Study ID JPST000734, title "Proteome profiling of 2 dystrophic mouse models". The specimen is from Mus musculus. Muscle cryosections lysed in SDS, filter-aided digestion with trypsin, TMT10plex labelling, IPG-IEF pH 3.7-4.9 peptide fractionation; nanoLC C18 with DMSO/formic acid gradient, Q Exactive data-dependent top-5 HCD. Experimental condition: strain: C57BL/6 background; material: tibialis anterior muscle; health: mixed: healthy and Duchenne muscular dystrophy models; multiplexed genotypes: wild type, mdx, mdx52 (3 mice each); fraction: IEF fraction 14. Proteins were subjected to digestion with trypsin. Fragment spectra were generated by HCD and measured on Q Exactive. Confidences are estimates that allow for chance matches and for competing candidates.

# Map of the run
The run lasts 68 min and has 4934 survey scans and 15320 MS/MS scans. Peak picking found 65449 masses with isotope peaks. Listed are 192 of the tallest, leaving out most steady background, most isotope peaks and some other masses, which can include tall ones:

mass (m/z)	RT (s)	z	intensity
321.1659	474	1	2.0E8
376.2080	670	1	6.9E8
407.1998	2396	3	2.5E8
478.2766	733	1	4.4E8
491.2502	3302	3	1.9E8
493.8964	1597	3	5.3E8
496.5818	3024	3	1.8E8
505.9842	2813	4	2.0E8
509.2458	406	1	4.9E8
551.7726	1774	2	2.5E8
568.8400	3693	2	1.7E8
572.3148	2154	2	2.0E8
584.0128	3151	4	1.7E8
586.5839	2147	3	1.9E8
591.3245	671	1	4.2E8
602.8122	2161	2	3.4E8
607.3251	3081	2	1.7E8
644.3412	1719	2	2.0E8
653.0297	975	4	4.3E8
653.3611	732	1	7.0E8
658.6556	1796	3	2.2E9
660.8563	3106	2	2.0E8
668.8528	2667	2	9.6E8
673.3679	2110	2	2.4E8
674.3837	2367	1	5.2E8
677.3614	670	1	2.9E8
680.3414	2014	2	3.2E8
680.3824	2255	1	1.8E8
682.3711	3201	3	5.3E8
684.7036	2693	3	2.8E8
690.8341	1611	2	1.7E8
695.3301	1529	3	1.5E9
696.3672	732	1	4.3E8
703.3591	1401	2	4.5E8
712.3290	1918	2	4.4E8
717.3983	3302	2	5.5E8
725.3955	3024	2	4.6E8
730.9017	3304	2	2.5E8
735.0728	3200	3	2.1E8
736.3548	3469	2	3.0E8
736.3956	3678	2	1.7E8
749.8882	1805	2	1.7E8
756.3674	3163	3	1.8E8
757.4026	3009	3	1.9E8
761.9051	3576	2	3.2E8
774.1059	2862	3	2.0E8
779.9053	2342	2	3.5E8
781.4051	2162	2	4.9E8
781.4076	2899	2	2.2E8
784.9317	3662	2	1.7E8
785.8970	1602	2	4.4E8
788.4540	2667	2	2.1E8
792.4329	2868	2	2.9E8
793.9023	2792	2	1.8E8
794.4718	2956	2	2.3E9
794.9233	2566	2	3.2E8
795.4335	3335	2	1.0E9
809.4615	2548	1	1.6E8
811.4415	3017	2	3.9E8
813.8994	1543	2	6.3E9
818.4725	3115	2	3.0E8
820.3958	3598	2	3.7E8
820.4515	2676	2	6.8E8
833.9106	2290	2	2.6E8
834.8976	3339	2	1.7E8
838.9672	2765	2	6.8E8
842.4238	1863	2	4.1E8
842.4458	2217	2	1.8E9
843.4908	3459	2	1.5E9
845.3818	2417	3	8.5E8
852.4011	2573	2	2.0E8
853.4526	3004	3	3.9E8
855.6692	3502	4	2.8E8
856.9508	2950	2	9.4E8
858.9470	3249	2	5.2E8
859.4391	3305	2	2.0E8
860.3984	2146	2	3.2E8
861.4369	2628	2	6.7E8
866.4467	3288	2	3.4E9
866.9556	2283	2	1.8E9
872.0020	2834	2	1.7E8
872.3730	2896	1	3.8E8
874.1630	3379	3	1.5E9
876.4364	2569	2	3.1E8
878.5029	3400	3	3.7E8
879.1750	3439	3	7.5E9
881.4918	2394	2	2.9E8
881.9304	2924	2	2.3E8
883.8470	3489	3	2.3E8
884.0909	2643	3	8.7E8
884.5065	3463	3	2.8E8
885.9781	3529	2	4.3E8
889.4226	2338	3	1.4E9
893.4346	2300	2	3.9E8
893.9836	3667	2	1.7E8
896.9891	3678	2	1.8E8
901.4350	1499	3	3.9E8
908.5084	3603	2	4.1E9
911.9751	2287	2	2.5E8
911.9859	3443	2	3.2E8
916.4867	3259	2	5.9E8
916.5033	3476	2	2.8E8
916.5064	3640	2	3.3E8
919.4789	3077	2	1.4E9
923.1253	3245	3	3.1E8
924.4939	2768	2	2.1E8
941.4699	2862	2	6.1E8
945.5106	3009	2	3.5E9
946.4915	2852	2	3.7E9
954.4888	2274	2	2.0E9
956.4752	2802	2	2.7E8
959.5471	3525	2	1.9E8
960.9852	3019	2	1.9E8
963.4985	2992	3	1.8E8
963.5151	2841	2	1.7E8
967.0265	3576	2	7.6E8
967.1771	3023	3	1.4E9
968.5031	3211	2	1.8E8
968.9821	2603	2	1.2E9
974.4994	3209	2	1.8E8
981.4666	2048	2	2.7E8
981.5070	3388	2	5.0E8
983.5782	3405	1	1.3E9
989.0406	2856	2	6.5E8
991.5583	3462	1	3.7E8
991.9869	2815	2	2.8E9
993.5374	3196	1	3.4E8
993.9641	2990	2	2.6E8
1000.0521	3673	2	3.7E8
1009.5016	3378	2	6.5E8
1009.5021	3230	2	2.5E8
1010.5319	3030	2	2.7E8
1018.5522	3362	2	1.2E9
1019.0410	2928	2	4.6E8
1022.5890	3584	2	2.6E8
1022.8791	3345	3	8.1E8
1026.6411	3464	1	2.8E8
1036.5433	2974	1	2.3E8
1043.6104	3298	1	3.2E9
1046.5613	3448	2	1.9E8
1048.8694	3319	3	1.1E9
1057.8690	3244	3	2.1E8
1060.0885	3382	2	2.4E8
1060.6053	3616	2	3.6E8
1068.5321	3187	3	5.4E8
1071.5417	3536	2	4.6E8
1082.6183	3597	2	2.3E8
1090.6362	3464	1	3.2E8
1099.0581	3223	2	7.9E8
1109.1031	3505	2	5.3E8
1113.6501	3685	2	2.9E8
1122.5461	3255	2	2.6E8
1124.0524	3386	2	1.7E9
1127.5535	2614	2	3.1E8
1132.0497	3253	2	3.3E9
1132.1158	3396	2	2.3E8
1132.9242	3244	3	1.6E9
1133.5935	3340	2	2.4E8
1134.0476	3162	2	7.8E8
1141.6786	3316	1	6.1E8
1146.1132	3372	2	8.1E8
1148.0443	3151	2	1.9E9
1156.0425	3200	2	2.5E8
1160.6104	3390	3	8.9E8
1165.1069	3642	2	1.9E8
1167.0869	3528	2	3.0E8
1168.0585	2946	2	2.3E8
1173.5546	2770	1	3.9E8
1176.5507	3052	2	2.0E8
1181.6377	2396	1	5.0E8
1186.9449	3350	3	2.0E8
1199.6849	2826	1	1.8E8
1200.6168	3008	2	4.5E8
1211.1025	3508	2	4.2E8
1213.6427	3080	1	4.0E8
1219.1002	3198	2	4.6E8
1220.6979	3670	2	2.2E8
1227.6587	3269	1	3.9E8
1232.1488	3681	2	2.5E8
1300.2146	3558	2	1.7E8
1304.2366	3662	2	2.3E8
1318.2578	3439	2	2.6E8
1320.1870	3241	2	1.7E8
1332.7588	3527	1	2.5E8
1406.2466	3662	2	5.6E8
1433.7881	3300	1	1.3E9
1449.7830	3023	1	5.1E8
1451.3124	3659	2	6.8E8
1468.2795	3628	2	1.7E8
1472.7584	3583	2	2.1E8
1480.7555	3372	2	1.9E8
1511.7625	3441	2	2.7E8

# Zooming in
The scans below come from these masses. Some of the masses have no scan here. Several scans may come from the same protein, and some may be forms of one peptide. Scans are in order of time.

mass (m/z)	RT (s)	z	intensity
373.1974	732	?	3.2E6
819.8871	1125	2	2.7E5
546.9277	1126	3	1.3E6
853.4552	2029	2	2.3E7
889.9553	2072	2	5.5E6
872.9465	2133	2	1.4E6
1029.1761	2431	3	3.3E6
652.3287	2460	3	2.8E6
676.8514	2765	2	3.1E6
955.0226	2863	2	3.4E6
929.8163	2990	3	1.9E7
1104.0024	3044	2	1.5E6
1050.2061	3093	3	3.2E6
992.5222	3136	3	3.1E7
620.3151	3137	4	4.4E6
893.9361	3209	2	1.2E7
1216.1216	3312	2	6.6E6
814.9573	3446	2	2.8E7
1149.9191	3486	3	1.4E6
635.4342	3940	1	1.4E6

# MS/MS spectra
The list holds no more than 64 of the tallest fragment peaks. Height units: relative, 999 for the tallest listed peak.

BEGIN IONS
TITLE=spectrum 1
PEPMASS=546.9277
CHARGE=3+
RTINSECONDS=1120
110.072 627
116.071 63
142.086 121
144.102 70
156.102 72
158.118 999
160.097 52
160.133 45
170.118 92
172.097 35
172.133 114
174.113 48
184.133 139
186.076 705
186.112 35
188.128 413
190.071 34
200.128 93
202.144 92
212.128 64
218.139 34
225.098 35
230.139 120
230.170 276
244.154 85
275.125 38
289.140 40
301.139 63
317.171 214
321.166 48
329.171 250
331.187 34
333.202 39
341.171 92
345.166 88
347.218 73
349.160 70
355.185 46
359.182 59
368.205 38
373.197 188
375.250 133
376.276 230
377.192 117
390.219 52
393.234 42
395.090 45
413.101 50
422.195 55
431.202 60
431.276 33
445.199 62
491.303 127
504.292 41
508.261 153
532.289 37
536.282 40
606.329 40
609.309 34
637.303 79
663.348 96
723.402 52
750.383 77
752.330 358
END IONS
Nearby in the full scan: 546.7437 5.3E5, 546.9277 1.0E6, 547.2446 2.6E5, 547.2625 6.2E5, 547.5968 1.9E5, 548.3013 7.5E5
Candidates:
#1 (tmt)-YDEDHSGDDK(tmt)	0.99
Explained peaks:
- 110.07: immonium H
- 752.33: b(4)
- 230.17: cleaved tag
- 376.28: y(1)
- 508.26: b(2)
- 491.30: y(2)
- 663.35: y(4)
- 637.30: b(3)
- 750.38: y(5)
- 445.20: b(5)²⁺
- 393.23: b(1)
- 606.33: y(3)
- 609.31: a(3)

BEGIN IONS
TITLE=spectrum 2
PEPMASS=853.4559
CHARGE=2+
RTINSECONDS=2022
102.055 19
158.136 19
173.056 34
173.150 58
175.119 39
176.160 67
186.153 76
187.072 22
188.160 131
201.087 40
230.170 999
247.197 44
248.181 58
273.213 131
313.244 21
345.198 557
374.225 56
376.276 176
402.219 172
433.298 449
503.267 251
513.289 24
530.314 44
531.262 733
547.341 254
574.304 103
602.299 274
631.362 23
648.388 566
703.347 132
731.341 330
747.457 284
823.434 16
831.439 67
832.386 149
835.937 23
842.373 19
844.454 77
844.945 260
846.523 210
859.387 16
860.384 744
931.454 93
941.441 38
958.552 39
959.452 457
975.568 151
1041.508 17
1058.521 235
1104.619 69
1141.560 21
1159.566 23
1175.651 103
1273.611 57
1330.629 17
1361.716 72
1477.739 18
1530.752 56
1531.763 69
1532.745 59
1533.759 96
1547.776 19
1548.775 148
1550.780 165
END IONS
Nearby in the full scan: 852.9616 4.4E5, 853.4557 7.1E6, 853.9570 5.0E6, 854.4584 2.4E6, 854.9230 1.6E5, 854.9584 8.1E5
Candidates:
#1 (tmt)-DGEAEEVVTNGK(tmt)	0.99
Explained peaks:
- 230.17: cleaved tag
- 860.38: b(6)
- 531.26: b(3)
- 648.39: y(4)
- 345.20: b(1)
- 959.45: b(7)
- 433.30: y(2)
- 731.34: b(5)
- 747.46: y(5)
- 602.30: b(4)
- 844.95: precursor-NH3²⁺
- 547.34: y(3)
- 503.27: a(3)
- 1058.52: b(8)
- 846.52: y(6)
- 376.28: y(1)
- 402.22: b(2)
- 975.57: y(7)
- 832.39: a(6)
- 703.35: a(5)
- 1175.65: y(9)
- 574.30: a(4)
- 931.45: a(7)
- 844.45: precursor-H2O²⁺
- 1361.72: y(11)
- 1104.62: y(8)
- 1273.61: b(10)
- 374.23: a(2)
- 530.31: y(3)-NH3
- 201.09: internal-EA
- 941.44: b(7)-H2O
- 1159.57: b(9)
- 631.36: y(4)-NH3
- 187.07: internal-GE
- 1141.56: b(9)-H2O
- 102.06: immonium E
- 842.37: b(6)-H2O
- 1330.63: b(11)

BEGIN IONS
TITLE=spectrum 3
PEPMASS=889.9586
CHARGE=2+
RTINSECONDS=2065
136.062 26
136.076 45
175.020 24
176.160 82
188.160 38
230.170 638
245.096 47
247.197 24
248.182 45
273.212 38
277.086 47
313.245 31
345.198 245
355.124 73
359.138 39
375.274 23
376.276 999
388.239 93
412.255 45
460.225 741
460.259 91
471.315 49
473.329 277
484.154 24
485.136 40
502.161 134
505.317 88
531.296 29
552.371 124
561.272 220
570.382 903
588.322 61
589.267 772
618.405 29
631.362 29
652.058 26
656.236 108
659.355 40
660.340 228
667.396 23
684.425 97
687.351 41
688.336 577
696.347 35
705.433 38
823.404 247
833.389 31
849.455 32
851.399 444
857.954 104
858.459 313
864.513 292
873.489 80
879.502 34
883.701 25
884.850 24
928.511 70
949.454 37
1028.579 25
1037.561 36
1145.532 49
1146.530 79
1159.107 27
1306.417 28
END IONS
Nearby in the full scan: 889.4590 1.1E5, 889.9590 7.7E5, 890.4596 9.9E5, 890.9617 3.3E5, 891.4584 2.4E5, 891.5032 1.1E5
Candidates:
#1 (tmt)-DDQ(deam)VYPM(ox)NPPK(tmt)	0.90
#2 (tmt)-DDQ(deam)VYP(ox)MNPPK(tmt)	0.05
Explained peaks (first sequence):
- 376.28: y(1)
- 570.38: y(3)
- 589.27: b(3)
- 460.23: b(2)
- 230.17: cleaved tag
- 688.34: b(4)
- 851.40: b(5)
- 864.51: y(6)-CH4SO
- 473.33: y(2)
- 823.40: a(5)
- 345.20: b(1)
- 660.34: a(4)
- 561.27: a(3)
- 552.37: y(3)-H2O
- 857.95: precursor-CH4SO²⁺
- 684.43: y(4)
- 928.51: y(6)
- 1145.53: b(8)-CH4SO
- 245.10: internal-PM(ox)
- 136.08: immonium Y
- 359.14: internal-PM(ox)N
- 833.39: b(5)-H2O
- 667.40: y(4)-NH3

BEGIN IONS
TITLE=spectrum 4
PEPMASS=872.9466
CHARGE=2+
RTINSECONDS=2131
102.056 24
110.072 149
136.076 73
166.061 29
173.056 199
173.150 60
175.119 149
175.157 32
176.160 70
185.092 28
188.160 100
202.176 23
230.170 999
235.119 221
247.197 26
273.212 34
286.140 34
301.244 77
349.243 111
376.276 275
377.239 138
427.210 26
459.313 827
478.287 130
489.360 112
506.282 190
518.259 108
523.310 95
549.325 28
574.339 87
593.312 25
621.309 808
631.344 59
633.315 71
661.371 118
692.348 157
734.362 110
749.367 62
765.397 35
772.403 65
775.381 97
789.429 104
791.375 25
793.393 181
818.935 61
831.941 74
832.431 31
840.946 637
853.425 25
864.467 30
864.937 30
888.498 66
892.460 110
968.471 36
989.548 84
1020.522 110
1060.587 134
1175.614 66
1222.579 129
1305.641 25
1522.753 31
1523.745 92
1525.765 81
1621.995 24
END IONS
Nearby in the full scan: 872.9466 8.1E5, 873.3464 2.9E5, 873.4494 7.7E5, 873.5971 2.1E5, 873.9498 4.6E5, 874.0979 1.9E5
Candidates:
#1 (tmt)-FEDATVQSDM(ox)K(tmt)	0.99
Explained peaks:
- 230.17: cleaved tag
- 459.31: y(2)-CH4SO
- 621.31: b(3)
- 840.95: precursor-CH4SO²⁺
- 376.28: y(1)
- 506.28: b(2)
- 793.39: b(5)
- 692.35: b(4)
- 377.24: b(1)
- 1060.59: y(8)-CH4SO
- 478.29: a(2)
- 1222.58: b(9)
- 661.37: y(4)-CH4SO
- 349.24: a(1)
- 892.46: b(6)
- 1020.52: b(7)
- 789.43: y(5)-CH4SO
- 775.38: b(5)-H2O
- 523.31: y(2)
- 574.34: y(3)-CH4SO
- 989.55: y(7)-CH4SO
- 1175.61: y(9)-CH4SO
- 888.50: y(6)-CH4SO
- 765.40: a(5)
- 864.47: a(6)
- 853.43: y(5)
- 593.31: a(3)
- 102.06: immonium E

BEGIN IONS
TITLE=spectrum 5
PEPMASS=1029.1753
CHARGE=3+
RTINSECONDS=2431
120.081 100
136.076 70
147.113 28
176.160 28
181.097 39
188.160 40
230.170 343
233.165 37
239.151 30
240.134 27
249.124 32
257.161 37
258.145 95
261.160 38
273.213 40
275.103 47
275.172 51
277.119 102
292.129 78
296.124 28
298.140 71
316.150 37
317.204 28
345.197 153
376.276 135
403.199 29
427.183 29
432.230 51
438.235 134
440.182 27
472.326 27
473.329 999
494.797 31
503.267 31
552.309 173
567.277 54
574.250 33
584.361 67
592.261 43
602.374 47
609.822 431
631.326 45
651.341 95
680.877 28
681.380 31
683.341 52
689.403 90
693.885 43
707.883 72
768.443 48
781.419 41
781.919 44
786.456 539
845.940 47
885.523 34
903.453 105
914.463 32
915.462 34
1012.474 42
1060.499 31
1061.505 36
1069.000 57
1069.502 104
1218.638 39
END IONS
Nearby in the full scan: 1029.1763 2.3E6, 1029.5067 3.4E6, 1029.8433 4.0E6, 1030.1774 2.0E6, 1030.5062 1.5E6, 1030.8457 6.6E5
Candidates:
#1 (tmt)-DSAQK(tmt)DDM(ox)IFEDC(cam)GNVPSEPK(tmt)	0.99
Explained peaks:
- 473.33: y(2)
- 786.46: y(5)
- 609.82: b(7)²⁺
- 230.17: cleaved tag
- 552.31: b(6)²⁺
- 345.20: b(1)
- 376.28: y(1)
- 277.12: internal-FE
- 120.08: immonium F
- 689.40: y(4)
- 584.36: y(3)-H2O
- 683.34: b(8)²⁺
- 432.23: b(2)
- 768.44: y(5)-H2O
- 602.37: y(3)
- 631.33: b(4)
- 1218.64: b(7)
- 261.16: internal-IF
- 233.17: internal-IF-CO
- 885.52: y(6)
- 249.12: internal-FE-CO
- 494.80: b(5)²⁺
- 503.27: b(3)
- 317.20: a(1)

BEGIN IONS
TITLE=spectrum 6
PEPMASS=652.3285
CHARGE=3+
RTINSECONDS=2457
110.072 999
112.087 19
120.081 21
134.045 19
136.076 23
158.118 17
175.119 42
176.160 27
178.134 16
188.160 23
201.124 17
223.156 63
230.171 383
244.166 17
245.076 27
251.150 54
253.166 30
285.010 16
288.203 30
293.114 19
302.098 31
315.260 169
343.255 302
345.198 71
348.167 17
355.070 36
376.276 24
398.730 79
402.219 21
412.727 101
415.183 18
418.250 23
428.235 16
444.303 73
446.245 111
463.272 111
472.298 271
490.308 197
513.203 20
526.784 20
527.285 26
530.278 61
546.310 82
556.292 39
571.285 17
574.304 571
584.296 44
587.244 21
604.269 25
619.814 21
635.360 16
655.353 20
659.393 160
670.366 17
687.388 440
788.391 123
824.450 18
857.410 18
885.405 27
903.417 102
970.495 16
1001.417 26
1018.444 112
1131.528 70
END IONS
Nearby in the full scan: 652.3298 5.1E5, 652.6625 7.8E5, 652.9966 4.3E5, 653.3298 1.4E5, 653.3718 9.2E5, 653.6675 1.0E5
Candidates:
#1 (tmt)-DTQLHLDDALRGQED	0.99
Explained peaks:
- 110.07: immonium H
- 574.30: b(3)
- 687.39: b(4)
- 230.17: cleaved tag
- 659.39: a(4)
- 788.39: y(7)
- 1018.44: y(9)
- 446.25: b(2)
- 903.42: y(8)
- 412.73: b(5)²⁺
- 546.31: a(3)
- 345.20: b(1)
- 1131.53: y(10)
- 223.16: internal-LH-CO
- 251.15: internal-LH
- 584.30: b(8)²⁺
- 556.29: b(3)-H2O
- 302.10: internal-DDA
- 245.08: y(2)-H2O
- 885.41: y(8)-H2O
- 527.29: b(7)²⁺+i
- 1001.42: y(9)-NH3
- 604.27: y(5)
- 418.25: a(2)
- 619.81: b(9)²⁺
- 587.24: y(5)-NH3
- 526.78: b(7)²⁺
- 112.09: immonium R-NH3
- 134.05: y(1)
- 824.45: b(5)
- 415.18: internal-LDDA
- 670.37: b(4)-NH3
- 428.24: b(2)-H2O

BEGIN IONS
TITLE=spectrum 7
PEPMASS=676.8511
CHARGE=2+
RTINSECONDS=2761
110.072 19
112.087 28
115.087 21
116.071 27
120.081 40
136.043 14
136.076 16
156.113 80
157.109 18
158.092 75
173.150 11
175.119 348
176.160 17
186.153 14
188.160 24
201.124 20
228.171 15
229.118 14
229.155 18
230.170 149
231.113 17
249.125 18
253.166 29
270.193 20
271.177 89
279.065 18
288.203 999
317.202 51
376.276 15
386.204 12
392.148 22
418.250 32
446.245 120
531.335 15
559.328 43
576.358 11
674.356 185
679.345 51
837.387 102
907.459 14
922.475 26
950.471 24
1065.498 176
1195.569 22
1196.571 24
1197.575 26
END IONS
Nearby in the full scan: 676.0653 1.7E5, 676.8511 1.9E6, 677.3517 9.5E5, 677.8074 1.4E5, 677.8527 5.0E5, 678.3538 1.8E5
Candidates:
#1 (tmt)-SELDM(diox)LDIR	0.90
Explained peaks:
- 288.20: y(2)
- 175.12: y(1)
- 674.36: b(4)
- 1065.50: b(7)
- 230.17: cleaved tag
- 446.25: b(2)
- 837.39: b(5)
- 271.18: y(2)-NH3
- 158.09: y(1)-NH3
- 317.20: b(1)
- 679.35: y(5)
- 559.33: b(3)
- 418.25: a(2)
- 112.09: immonium R-NH3
- 922.48: a(6)
- 950.47: b(6)
- 392.15: internal-LDM(diox)
- 201.12: internal-LD-CO
- 270.19: y(2)-H2O
- 279.07: internal-DM(diox)
- 157.11: y(1)-H2O
- 531.34: a(3)
- 229.12: internal-LD
- 907.46: y(7)
- 386.20: y(3)-NH3

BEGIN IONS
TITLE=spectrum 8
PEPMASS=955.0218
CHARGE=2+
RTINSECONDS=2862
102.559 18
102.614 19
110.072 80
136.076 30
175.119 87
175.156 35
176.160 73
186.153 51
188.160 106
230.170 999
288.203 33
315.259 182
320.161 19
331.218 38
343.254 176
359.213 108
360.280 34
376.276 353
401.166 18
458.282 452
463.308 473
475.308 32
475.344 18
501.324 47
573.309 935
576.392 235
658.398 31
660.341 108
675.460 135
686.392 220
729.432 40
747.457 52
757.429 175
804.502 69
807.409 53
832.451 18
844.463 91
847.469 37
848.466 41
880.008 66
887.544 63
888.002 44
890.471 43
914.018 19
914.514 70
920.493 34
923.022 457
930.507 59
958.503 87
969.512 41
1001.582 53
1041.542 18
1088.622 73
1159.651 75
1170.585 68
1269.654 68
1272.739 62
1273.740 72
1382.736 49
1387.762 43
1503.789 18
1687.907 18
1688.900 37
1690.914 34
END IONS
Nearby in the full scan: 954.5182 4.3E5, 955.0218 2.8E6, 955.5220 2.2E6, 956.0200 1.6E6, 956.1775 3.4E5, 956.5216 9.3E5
Candidates:
#1 (tmt)-IDDLASNM(ox)EVISK(tmt)	0.99
Explained peaks:
- 230.17: cleaved tag
- 573.31: b(3)
- 463.31: y(2)
- 923.02: precursor-CH4SO²⁺
- 458.28: b(2)
- 376.28: y(1)
- 576.39: y(3)
- 686.39: b(4)
- 315.26: a(1)
- 343.25: b(1)
- 757.43: b(5)
- 675.46: y(4)
- 844.46: b(6)
- 958.50: b(7)
- 1159.65: y(9)-CH4SO
- 1088.62: y(8)-CH4SO
- 1273.74: y(10)-CH4SO+i
- 804.50: y(5)
- 1170.59: b(9)-CH4SO
- 1269.65: b(10)-CH4SO
- 887.54: y(6)-CH4SO
- 1272.74: y(10)-CH4SO
- 930.51: a(7)
- 1001.58: y(7)-CH4SO
- 1382.74: b(11)-CH4SO
- 1387.76: y(11)-CH4SO
- 729.43: a(5)
- 658.40: a(4)
- 1041.54: b(8)-CH4SO

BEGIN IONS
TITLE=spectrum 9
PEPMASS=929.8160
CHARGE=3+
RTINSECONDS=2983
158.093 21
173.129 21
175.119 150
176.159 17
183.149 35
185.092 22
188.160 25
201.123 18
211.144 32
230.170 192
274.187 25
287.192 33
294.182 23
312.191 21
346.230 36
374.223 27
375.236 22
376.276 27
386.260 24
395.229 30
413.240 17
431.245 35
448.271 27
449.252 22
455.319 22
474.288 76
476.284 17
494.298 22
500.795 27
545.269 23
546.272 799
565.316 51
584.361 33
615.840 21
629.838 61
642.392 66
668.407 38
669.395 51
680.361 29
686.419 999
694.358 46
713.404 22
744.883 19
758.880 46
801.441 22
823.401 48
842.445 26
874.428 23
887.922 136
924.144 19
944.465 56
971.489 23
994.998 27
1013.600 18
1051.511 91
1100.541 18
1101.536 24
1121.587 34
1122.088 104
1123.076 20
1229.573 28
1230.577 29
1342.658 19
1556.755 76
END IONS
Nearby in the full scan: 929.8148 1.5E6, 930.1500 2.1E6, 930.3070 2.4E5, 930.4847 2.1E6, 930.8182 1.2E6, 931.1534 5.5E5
Candidates:
#1 (tmt)-GSGDPK(tmt)EEEEEELVDPLTTVR	0.99
Explained peaks:
- 686.42: y(6)
- 546.27: b(4)
- 230.17: cleaved tag
- 175.12: y(1)
- 887.92: b(12)²⁺
- 1051.51: b(15)²⁺
- 629.84: b(8)²⁺
- 944.47: b(13)²⁺
- 669.40: y(6)-NH3
- 565.32: b(7)²⁺
- 823.40: b(11)²⁺
- 694.36: b(9)²⁺
- 758.88: b(10)²⁺
- 668.41: y(6)-H2O
- 346.23: a(2)
- 431.25: b(3)
- 183.15: internal-PL-CO
- 1121.59: y(17)²⁺
- 287.19: b(1)
- 584.36: internal-PK(tmt)E
- 211.14: internal-PL
- 374.22: b(2)
- 500.80: b(6)²⁺
- 842.45: internal-PK(tmt)EEE
- 274.19: y(2)
- 294.18: internal-PLT-H2O
- 971.49: internal-PK(tmt)EEEE
- 713.40: internal-PK(tmt)EE
- 375.24: y(3)
- 455.32: internal-PK(tmt)
- 801.44: y(7)
- 173.13: internal-TV-CO
- 158.09: y(1)-NH3
- 312.19: internal-PLT
- 924.14: precursor-NH3³⁺
- 1013.60: y(9)
- 201.12: internal-TV
- 413.24: internal-PLTT
- 476.28: y(4)

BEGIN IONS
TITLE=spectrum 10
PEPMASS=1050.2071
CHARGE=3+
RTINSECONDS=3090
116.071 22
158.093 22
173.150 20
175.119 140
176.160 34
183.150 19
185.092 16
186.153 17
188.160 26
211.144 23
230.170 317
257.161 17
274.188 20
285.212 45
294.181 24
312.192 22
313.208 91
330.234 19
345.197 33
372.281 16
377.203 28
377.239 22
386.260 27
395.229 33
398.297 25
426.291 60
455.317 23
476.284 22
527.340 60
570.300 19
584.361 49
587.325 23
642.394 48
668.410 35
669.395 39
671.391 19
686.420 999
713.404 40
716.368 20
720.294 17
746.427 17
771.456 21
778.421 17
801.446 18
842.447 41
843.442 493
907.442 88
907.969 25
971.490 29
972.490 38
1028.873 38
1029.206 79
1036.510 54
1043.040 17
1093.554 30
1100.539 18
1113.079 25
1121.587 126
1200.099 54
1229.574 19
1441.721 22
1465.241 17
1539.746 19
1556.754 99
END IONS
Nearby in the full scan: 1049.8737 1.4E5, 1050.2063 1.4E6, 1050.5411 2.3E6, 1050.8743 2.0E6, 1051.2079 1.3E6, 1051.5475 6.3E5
Relative to scan 9, the neutral mass is about 361.17 Da heavier. The peaks in common include scan 9's y(1), y(2), y(4), y(6), y(7) and y(17)²⁺. Moved by the same mass: scan 9's b(4) to 907.44 (b(7) here).
Candidates:
#1 (tmt)-M(ox)LTGSGDPK(tmt)EEEEEELVDPLTTVR	0.90
Explained peaks:
- 686.42: y(6)
- 843.44: b(7)-CH4SO
- 230.17: cleaved tag
- 175.12: y(1)
- 1121.59: y(17)²⁺
- 907.44: b(7)
- 1029.21: precursor-CH4SO³⁺+i
- 527.34: b(3)-CH4SO
- 426.29: b(2)-CH4SO
- 584.36: b(4)-CH4SO
- 842.45: internal-PK(tmt)EEE
- 713.40: internal-PK(tmt)EE
- 669.40: y(6)-NH3
- 1028.87: precursor-CH4SO³⁺
- 668.41: y(6)-H2O
- 971.49: internal-PK(tmt)EEEE
- 377.20: b(1)
- 1113.08: y(17)-NH3²⁺
- 294.18: internal-PLT-H2O
- 476.28: y(4)
- 158.09: y(1)-NH3
- 312.19: internal-PLT
- 274.19: y(2)
- 671.39: b(5)-CH4SO
- 801.45: y(7)
- 257.16: y(2)-NH3

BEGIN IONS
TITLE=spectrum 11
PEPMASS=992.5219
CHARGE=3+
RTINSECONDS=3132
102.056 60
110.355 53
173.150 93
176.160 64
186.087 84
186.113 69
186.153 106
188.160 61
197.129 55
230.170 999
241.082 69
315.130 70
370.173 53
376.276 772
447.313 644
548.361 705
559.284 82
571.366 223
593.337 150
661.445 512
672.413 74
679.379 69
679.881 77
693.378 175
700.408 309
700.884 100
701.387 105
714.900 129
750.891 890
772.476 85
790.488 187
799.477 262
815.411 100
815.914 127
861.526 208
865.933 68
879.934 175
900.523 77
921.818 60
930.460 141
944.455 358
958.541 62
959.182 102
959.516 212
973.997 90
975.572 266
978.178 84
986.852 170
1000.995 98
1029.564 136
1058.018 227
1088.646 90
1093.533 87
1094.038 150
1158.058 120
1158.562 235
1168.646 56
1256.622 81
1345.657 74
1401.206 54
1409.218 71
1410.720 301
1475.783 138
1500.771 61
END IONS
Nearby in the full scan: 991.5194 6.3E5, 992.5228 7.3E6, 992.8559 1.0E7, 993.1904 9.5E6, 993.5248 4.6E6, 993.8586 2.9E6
Candidates:
#1 (tmt)-IK(succ)EVTERAEDEEEINAELTAK(tmt)	0.90
Explained peaks:
- 230.17: cleaved tag
- 750.89: b(10)²⁺
- 376.28: y(1)
- 548.36: y(3)
- 447.31: y(2)
- 661.45: y(4)
- 944.46: b(13)²⁺
- 700.41: b(3)
- 975.57: y(7)
- 799.48: b(4)
- 1158.56: b(17)²⁺+i
- 1058.02: b(15)²⁺
- 571.37: b(2)
- 861.53: y(6)
- 790.49: y(5)
- 693.38: b(9)²⁺
- 879.93: b(12)²⁺
- 986.85: precursor-NH3³⁺
- 593.34: b(7)²⁺
- 1094.04: b(16)²⁺+i
- 1475.78: y(11)
- 1029.56: b(6)
- 815.91: b(11)²⁺+i
- 1158.06: b(17)²⁺
- 815.41: b(11)²⁺
- 1001.00: b(14)²⁺
- 1088.65: y(8)
- 974.00: y(15)²⁺
- 1093.53: b(16)²⁺
- 772.48: y(5)-H2O
- 186.09: internal-NA
- 1256.62: b(19)-NH3²⁺
- 900.52: b(5)
- 672.41: a(3)
- 315.13: internal-NAE
- 958.54: y(7)-NH3
- 1500.77: b(10)
- 102.06: immonium E
- 1168.65: b(7)-NH3

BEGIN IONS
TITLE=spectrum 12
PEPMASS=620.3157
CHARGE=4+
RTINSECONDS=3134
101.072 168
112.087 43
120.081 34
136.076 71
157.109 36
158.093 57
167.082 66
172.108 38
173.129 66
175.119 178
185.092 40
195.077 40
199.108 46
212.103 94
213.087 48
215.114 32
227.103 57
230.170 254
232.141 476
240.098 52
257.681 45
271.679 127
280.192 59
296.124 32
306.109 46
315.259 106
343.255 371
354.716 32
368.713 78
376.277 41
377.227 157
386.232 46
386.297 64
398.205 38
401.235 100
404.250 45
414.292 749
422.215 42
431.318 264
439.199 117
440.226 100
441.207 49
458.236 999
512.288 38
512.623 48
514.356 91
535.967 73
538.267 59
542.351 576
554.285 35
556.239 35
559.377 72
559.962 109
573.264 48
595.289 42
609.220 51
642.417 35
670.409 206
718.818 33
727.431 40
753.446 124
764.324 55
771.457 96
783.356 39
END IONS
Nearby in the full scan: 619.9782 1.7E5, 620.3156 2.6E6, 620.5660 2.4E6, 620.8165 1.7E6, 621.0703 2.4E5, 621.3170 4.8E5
Candidates:
#1 (tmt)-LAQQTVATGVVNIDEVDPEGR, carrying a calcium ion in place of two protons (+37.947 Da) at an undetermined site	0.90
Explained peaks:
- 458.24: y(4)
- 414.29: b(2)
- 542.35: b(3)
- 232.14: y(2)
- 343.26: b(1)
- 230.17: cleaved tag
- 670.41: b(4)
- 175.12: y(1)
- 101.07: immonium Q
- 753.45: b(5)-H2O
- 315.26: a(1)
- 440.23: y(4)-H2O
- 771.46: b(5)
- 514.36: a(3)
- 386.30: a(2)
- 158.09: y(1)-NH3
- 227.10: internal-PE
- 441.21: y(4)-NH3
- 213.09: internal-DP
- 573.26: y(5)
- 199.11: internal-PE-CO
- 112.09: immonium R-NH3
- 185.09: internal-DP-CO
- 157.11: y(1)-H2O
- 556.24: y(5)-NH3
- 642.42: a(4)
- 718.82: y(13)²⁺
- 215.11: y(2)-NH3

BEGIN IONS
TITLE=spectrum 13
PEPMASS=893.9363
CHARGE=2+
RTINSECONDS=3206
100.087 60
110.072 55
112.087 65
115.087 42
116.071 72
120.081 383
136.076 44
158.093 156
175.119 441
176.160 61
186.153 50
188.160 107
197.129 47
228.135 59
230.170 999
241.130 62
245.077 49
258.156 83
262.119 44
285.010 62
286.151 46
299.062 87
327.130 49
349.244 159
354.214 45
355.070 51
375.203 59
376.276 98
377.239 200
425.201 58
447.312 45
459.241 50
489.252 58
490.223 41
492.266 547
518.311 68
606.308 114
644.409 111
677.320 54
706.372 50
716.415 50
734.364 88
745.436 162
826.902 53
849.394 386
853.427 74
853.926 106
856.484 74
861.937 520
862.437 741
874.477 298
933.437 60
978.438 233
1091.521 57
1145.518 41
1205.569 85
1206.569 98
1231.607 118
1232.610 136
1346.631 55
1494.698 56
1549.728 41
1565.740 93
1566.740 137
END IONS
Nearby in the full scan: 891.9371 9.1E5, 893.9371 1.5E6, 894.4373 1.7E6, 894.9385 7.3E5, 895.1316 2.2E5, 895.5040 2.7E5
Candidates:
#1 (tmt)-FDNQDELNFLM(ox)R	0.99
Explained peaks:
- 230.17: cleaved tag
- 862.44: precursor-CH4SO²⁺+i
- 492.27: b(2)
- 861.94: precursor-CH4SO²⁺
- 175.12: y(1)
- 849.39: b(5)
- 120.08: immonium F
- 874.48: y(7)-CH4SO
- 978.44: b(6)
- 377.24: b(1)
- 745.44: y(6)-CH4SO
- 349.24: a(1)
- 158.09: y(1)-NH3
- 1232.61: y(10)-CH4SO+i
- 1231.61: y(10)-CH4SO
- 606.31: b(3)
- 1206.57: b(8)+i
- 734.36: b(4)
- 1205.57: b(8)
- 258.16: y(2)-CH4SO
- 518.31: y(4)-CH4SO
- 112.09: immonium R-NH3
- 375.20: internal-LNF
- 1091.52: b(7)
- 1346.63: y(11)-CH4SO
- 706.37: a(4)

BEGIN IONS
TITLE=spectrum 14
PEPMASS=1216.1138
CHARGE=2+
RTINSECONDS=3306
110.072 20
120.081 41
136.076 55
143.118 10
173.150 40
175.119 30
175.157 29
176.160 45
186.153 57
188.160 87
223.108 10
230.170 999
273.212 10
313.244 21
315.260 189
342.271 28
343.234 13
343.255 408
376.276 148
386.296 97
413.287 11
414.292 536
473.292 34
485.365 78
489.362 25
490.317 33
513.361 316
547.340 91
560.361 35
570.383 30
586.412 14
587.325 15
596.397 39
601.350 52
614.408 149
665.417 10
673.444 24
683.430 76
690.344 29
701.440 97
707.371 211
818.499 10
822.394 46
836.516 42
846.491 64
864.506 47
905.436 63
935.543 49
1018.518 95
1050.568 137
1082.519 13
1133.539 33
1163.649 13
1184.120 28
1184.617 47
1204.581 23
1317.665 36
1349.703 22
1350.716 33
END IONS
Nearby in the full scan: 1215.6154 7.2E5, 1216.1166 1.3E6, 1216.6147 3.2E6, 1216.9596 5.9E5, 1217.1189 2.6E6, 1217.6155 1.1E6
Candidates:
#1 (tmt)-LAVTSYADIADLM(ox)DC(cam)GNK(tmt)	0.99
Explained peaks:
- 230.17: cleaved tag
- 414.29: b(2)
- 343.26: b(1)
- 513.36: b(3)
- 707.37: y(4)
- 315.26: a(1)
- 614.41: b(4)
- 376.28: y(1)
- 1050.57: b(8)
- 386.30: a(2)
- 701.44: b(5)
- 1018.52: y(7)-CH4SO
- 547.34: y(3)
- 485.37: a(3)
- 683.43: b(5)-H2O
- 846.49: b(6)-H2O
- 905.44: y(6)-CH4SO
- 136.08: immonium Y
- 935.54: b(7)
- 864.51: b(6)
- 1184.62: precursor-CH4SO²⁺+i
- 822.39: y(5)
- 596.40: b(4)-H2O
- 1317.67: y(10)-CH4SO
- 473.29: y(2)-NH3
- 490.32: y(2)
- 690.34: y(4)-NH3
- 1184.12: precursor-CH4SO²⁺
- 673.44: a(5)
- 1204.58: y(9)-CH4SO
- 586.41: a(4)
- 1082.52: y(7)
- 1163.65: b(9)

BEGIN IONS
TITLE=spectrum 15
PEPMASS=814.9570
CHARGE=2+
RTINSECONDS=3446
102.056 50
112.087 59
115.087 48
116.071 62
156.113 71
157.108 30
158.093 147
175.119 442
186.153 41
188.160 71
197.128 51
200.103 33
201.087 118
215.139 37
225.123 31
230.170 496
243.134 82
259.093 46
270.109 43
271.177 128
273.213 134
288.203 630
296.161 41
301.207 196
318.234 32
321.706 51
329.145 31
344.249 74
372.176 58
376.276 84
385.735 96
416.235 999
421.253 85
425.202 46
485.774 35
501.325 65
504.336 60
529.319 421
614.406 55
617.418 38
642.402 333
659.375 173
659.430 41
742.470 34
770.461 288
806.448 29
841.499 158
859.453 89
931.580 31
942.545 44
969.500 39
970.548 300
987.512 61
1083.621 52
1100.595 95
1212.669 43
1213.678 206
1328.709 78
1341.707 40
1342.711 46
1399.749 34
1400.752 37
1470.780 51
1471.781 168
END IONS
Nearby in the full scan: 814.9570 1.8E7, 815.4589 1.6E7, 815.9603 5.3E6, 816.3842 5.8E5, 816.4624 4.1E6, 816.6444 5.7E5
Candidates:
#1 (tmt)-AN(deam)LLQAEIEELR	0.99
Explained peaks:
- 416.24: b(2)
- 288.20: y(2)
- 230.17: cleaved tag
- 175.12: y(1)
- 529.32: b(3)
- 642.40: b(4)
- 970.55: b(7)
- 770.46: b(5)
- 1213.68: y(10)
- 301.21: b(1)
- 659.38: y(5)
- 841.50: b(6)
- 158.09: y(1)-NH3
- 273.21: a(1)
- 271.18: y(2)-NH3
- 201.09: internal-AE
- 1100.60: y(9)
- 859.45: y(7)
- 243.13: internal-EI
- 1328.71: y(11)
- 501.33: a(3)
- 987.51: y(8)
- 112.09: immonium R-NH3
- 372.18: internal-EIE
- 614.41: a(4)
- 1083.62: b(8)
- 102.06: immonium E
- 1342.71: b(10)+i
- 259.09: internal-EE
- 942.55: a(7)
- 1212.67: b(9)
- 1341.71: b(10)
- 969.50: y(8)-H2O
- 215.14: internal-EI-CO
- 742.47: a(5)
- 200.10: internal-QA
- 225.12: internal-EI-H2O
- 329.15: internal-QAE
- 157.11: y(1)-H2O
- 806.45: precursor-NH3²⁺

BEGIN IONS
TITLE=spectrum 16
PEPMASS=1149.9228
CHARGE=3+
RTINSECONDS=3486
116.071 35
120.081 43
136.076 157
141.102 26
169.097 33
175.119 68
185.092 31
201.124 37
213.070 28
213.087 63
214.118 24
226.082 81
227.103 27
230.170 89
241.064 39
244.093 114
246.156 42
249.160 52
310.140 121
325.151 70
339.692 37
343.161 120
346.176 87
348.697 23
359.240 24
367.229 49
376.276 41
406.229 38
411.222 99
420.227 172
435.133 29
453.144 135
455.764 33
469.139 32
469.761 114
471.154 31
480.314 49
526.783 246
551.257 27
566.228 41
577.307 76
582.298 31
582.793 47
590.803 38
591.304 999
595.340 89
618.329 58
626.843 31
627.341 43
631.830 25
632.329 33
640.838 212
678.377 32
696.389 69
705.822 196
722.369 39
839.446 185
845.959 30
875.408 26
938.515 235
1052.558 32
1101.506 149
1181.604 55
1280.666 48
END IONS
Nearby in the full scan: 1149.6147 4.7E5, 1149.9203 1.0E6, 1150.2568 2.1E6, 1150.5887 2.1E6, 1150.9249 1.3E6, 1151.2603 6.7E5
Candidates:
#1 (tmt)-HLDTE(me)VNEVYISLLPAPPDPEEEEEIAR	0.90
Explained peaks:
- 591.30: b(8)²⁺
- 526.78: b(7)²⁺
- 938.52: b(6)
- 640.84: b(9)²⁺
- 705.82: y(12)²⁺
- 839.45: b(5)
- 420.23: b(5)²⁺
- 136.08: immonium Y
- 1101.51: y(9)
- 310.14: internal-PPD
- 343.16: internal-VNE
- 469.76: b(6)²⁺
- 244.09: internal-NE
- 411.22: b(5)-H2O²⁺
- 595.34: b(3)
- 230.17: cleaved tag
- 226.08: internal-NE-H2O
- 325.15: internal-VNE-H2O
- 696.39: b(4)
- 175.12: y(1)
- 213.09: internal-PD
- 1181.60: b(8)
- 480.31: b(2)
- 367.23: b(1)
- 1280.67: b(9)
- 582.79: b(8)-NH3²⁺
- 246.16: y(2)
- 722.37: b(10)²⁺
- 201.12: internal-IS
- 339.69: b(4)-H2O²⁺
- 169.10: internal-PA
- 632.33: b(9)-NH3²⁺
- 1052.56: b(7)
- 678.38: b(4)-H2O
- 582.30: b(8)-H2O²⁺
- 185.09: internal-PD-CO
- 227.10: internal-PE
- 551.26: y(9)²⁺
- 875.41: y(7)
- 141.10: internal-PA-CO
- 631.83: b(9)-H2O²⁺
- 359.24: y(3)
- 214.12: internal-VN
- 348.70: b(4)²⁺

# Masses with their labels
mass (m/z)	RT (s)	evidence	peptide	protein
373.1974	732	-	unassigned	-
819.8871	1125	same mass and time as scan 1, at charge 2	(tmt)-YDEDHSGDDK(tmt)	Ubr4
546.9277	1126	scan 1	(tmt)-YDEDHSGDDK(tmt)	Ubr4
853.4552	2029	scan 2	(tmt)-DGEAEEVVTNGK(tmt)	Padi2
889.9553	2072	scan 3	(tmt)-DDQ(deam)VYPM(ox)NPPK(tmt) (site uncertain)	Myh1
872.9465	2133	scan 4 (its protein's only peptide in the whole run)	(tmt)-FEDATVQSDM(ox)K(tmt)	Hspa2 (rests on one peptide)
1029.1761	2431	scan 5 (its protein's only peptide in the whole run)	(tmt)-DSAQK(tmt)DDM(ox)IFEDC(cam)GNVPSEPK(tmt)	Atp1b1 (rests on one peptide)
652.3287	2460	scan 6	(tmt)-DTQLHLDDALRGQED	Myh1 (or a close relative)
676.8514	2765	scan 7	(tmt)-SELDM(diox)LDIR	Anxa6
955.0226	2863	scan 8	(tmt)-IDDLASNM(ox)EVISK(tmt)	Myh1
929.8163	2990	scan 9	(tmt)-GSGDPK(tmt)EEEEEELVDPLTTVR	Uqcrh
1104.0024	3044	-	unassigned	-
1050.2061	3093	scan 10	(tmt)-M(ox)LTGSGDPK(tmt)EEEEEELVDPLTTVR	Uqcrh
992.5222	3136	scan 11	(tmt)-IK(succ)EVTERAEDEEEINAELTAK(tmt)	Myh1 (or a close relative)
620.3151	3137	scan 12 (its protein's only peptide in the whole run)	(tmt)-LAQQTVATGVVNIDEVDPEGR plus a calcium ion in place of two protons (+37.947 Da), site not determined	Lmnb2 (rests on one peptide)
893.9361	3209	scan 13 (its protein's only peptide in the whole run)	(tmt)-FDNQDELNFLM(ox)R	Clec2d (rests on one peptide)
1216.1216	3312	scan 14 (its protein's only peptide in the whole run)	(tmt)-LAVTSYADIADLM(ox)DC(cam)GNK(tmt)	Kif1c (rests on one peptide)
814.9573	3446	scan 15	(tmt)-AN(deam)LLQAEIEELR	Myh1 (or a close relative)
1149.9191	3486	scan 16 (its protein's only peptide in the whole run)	(tmt)-HLDTE(me)VNEVYISLLPAPPDPEEEEEIAR	Hspb2 (rests on one peptide)
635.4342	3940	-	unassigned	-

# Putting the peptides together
- Scans 3, 6, 8, 11 and 15: 5 peptides of Myosin-1 (Myh1, Q5SX40). These scans cover residues 74-84, 926-946, 1235-1247, 1659-1673 and 1685-1696 of its 1942 residues. 3 of the peptides could also come from a close relative.
- Scans 9 and 10: 2 peptides of Cytochrome b-c1 complex subunit 6, mitochondrial (Uqcrh, P99028). These scans cover residues 9-32 of its 89 residues.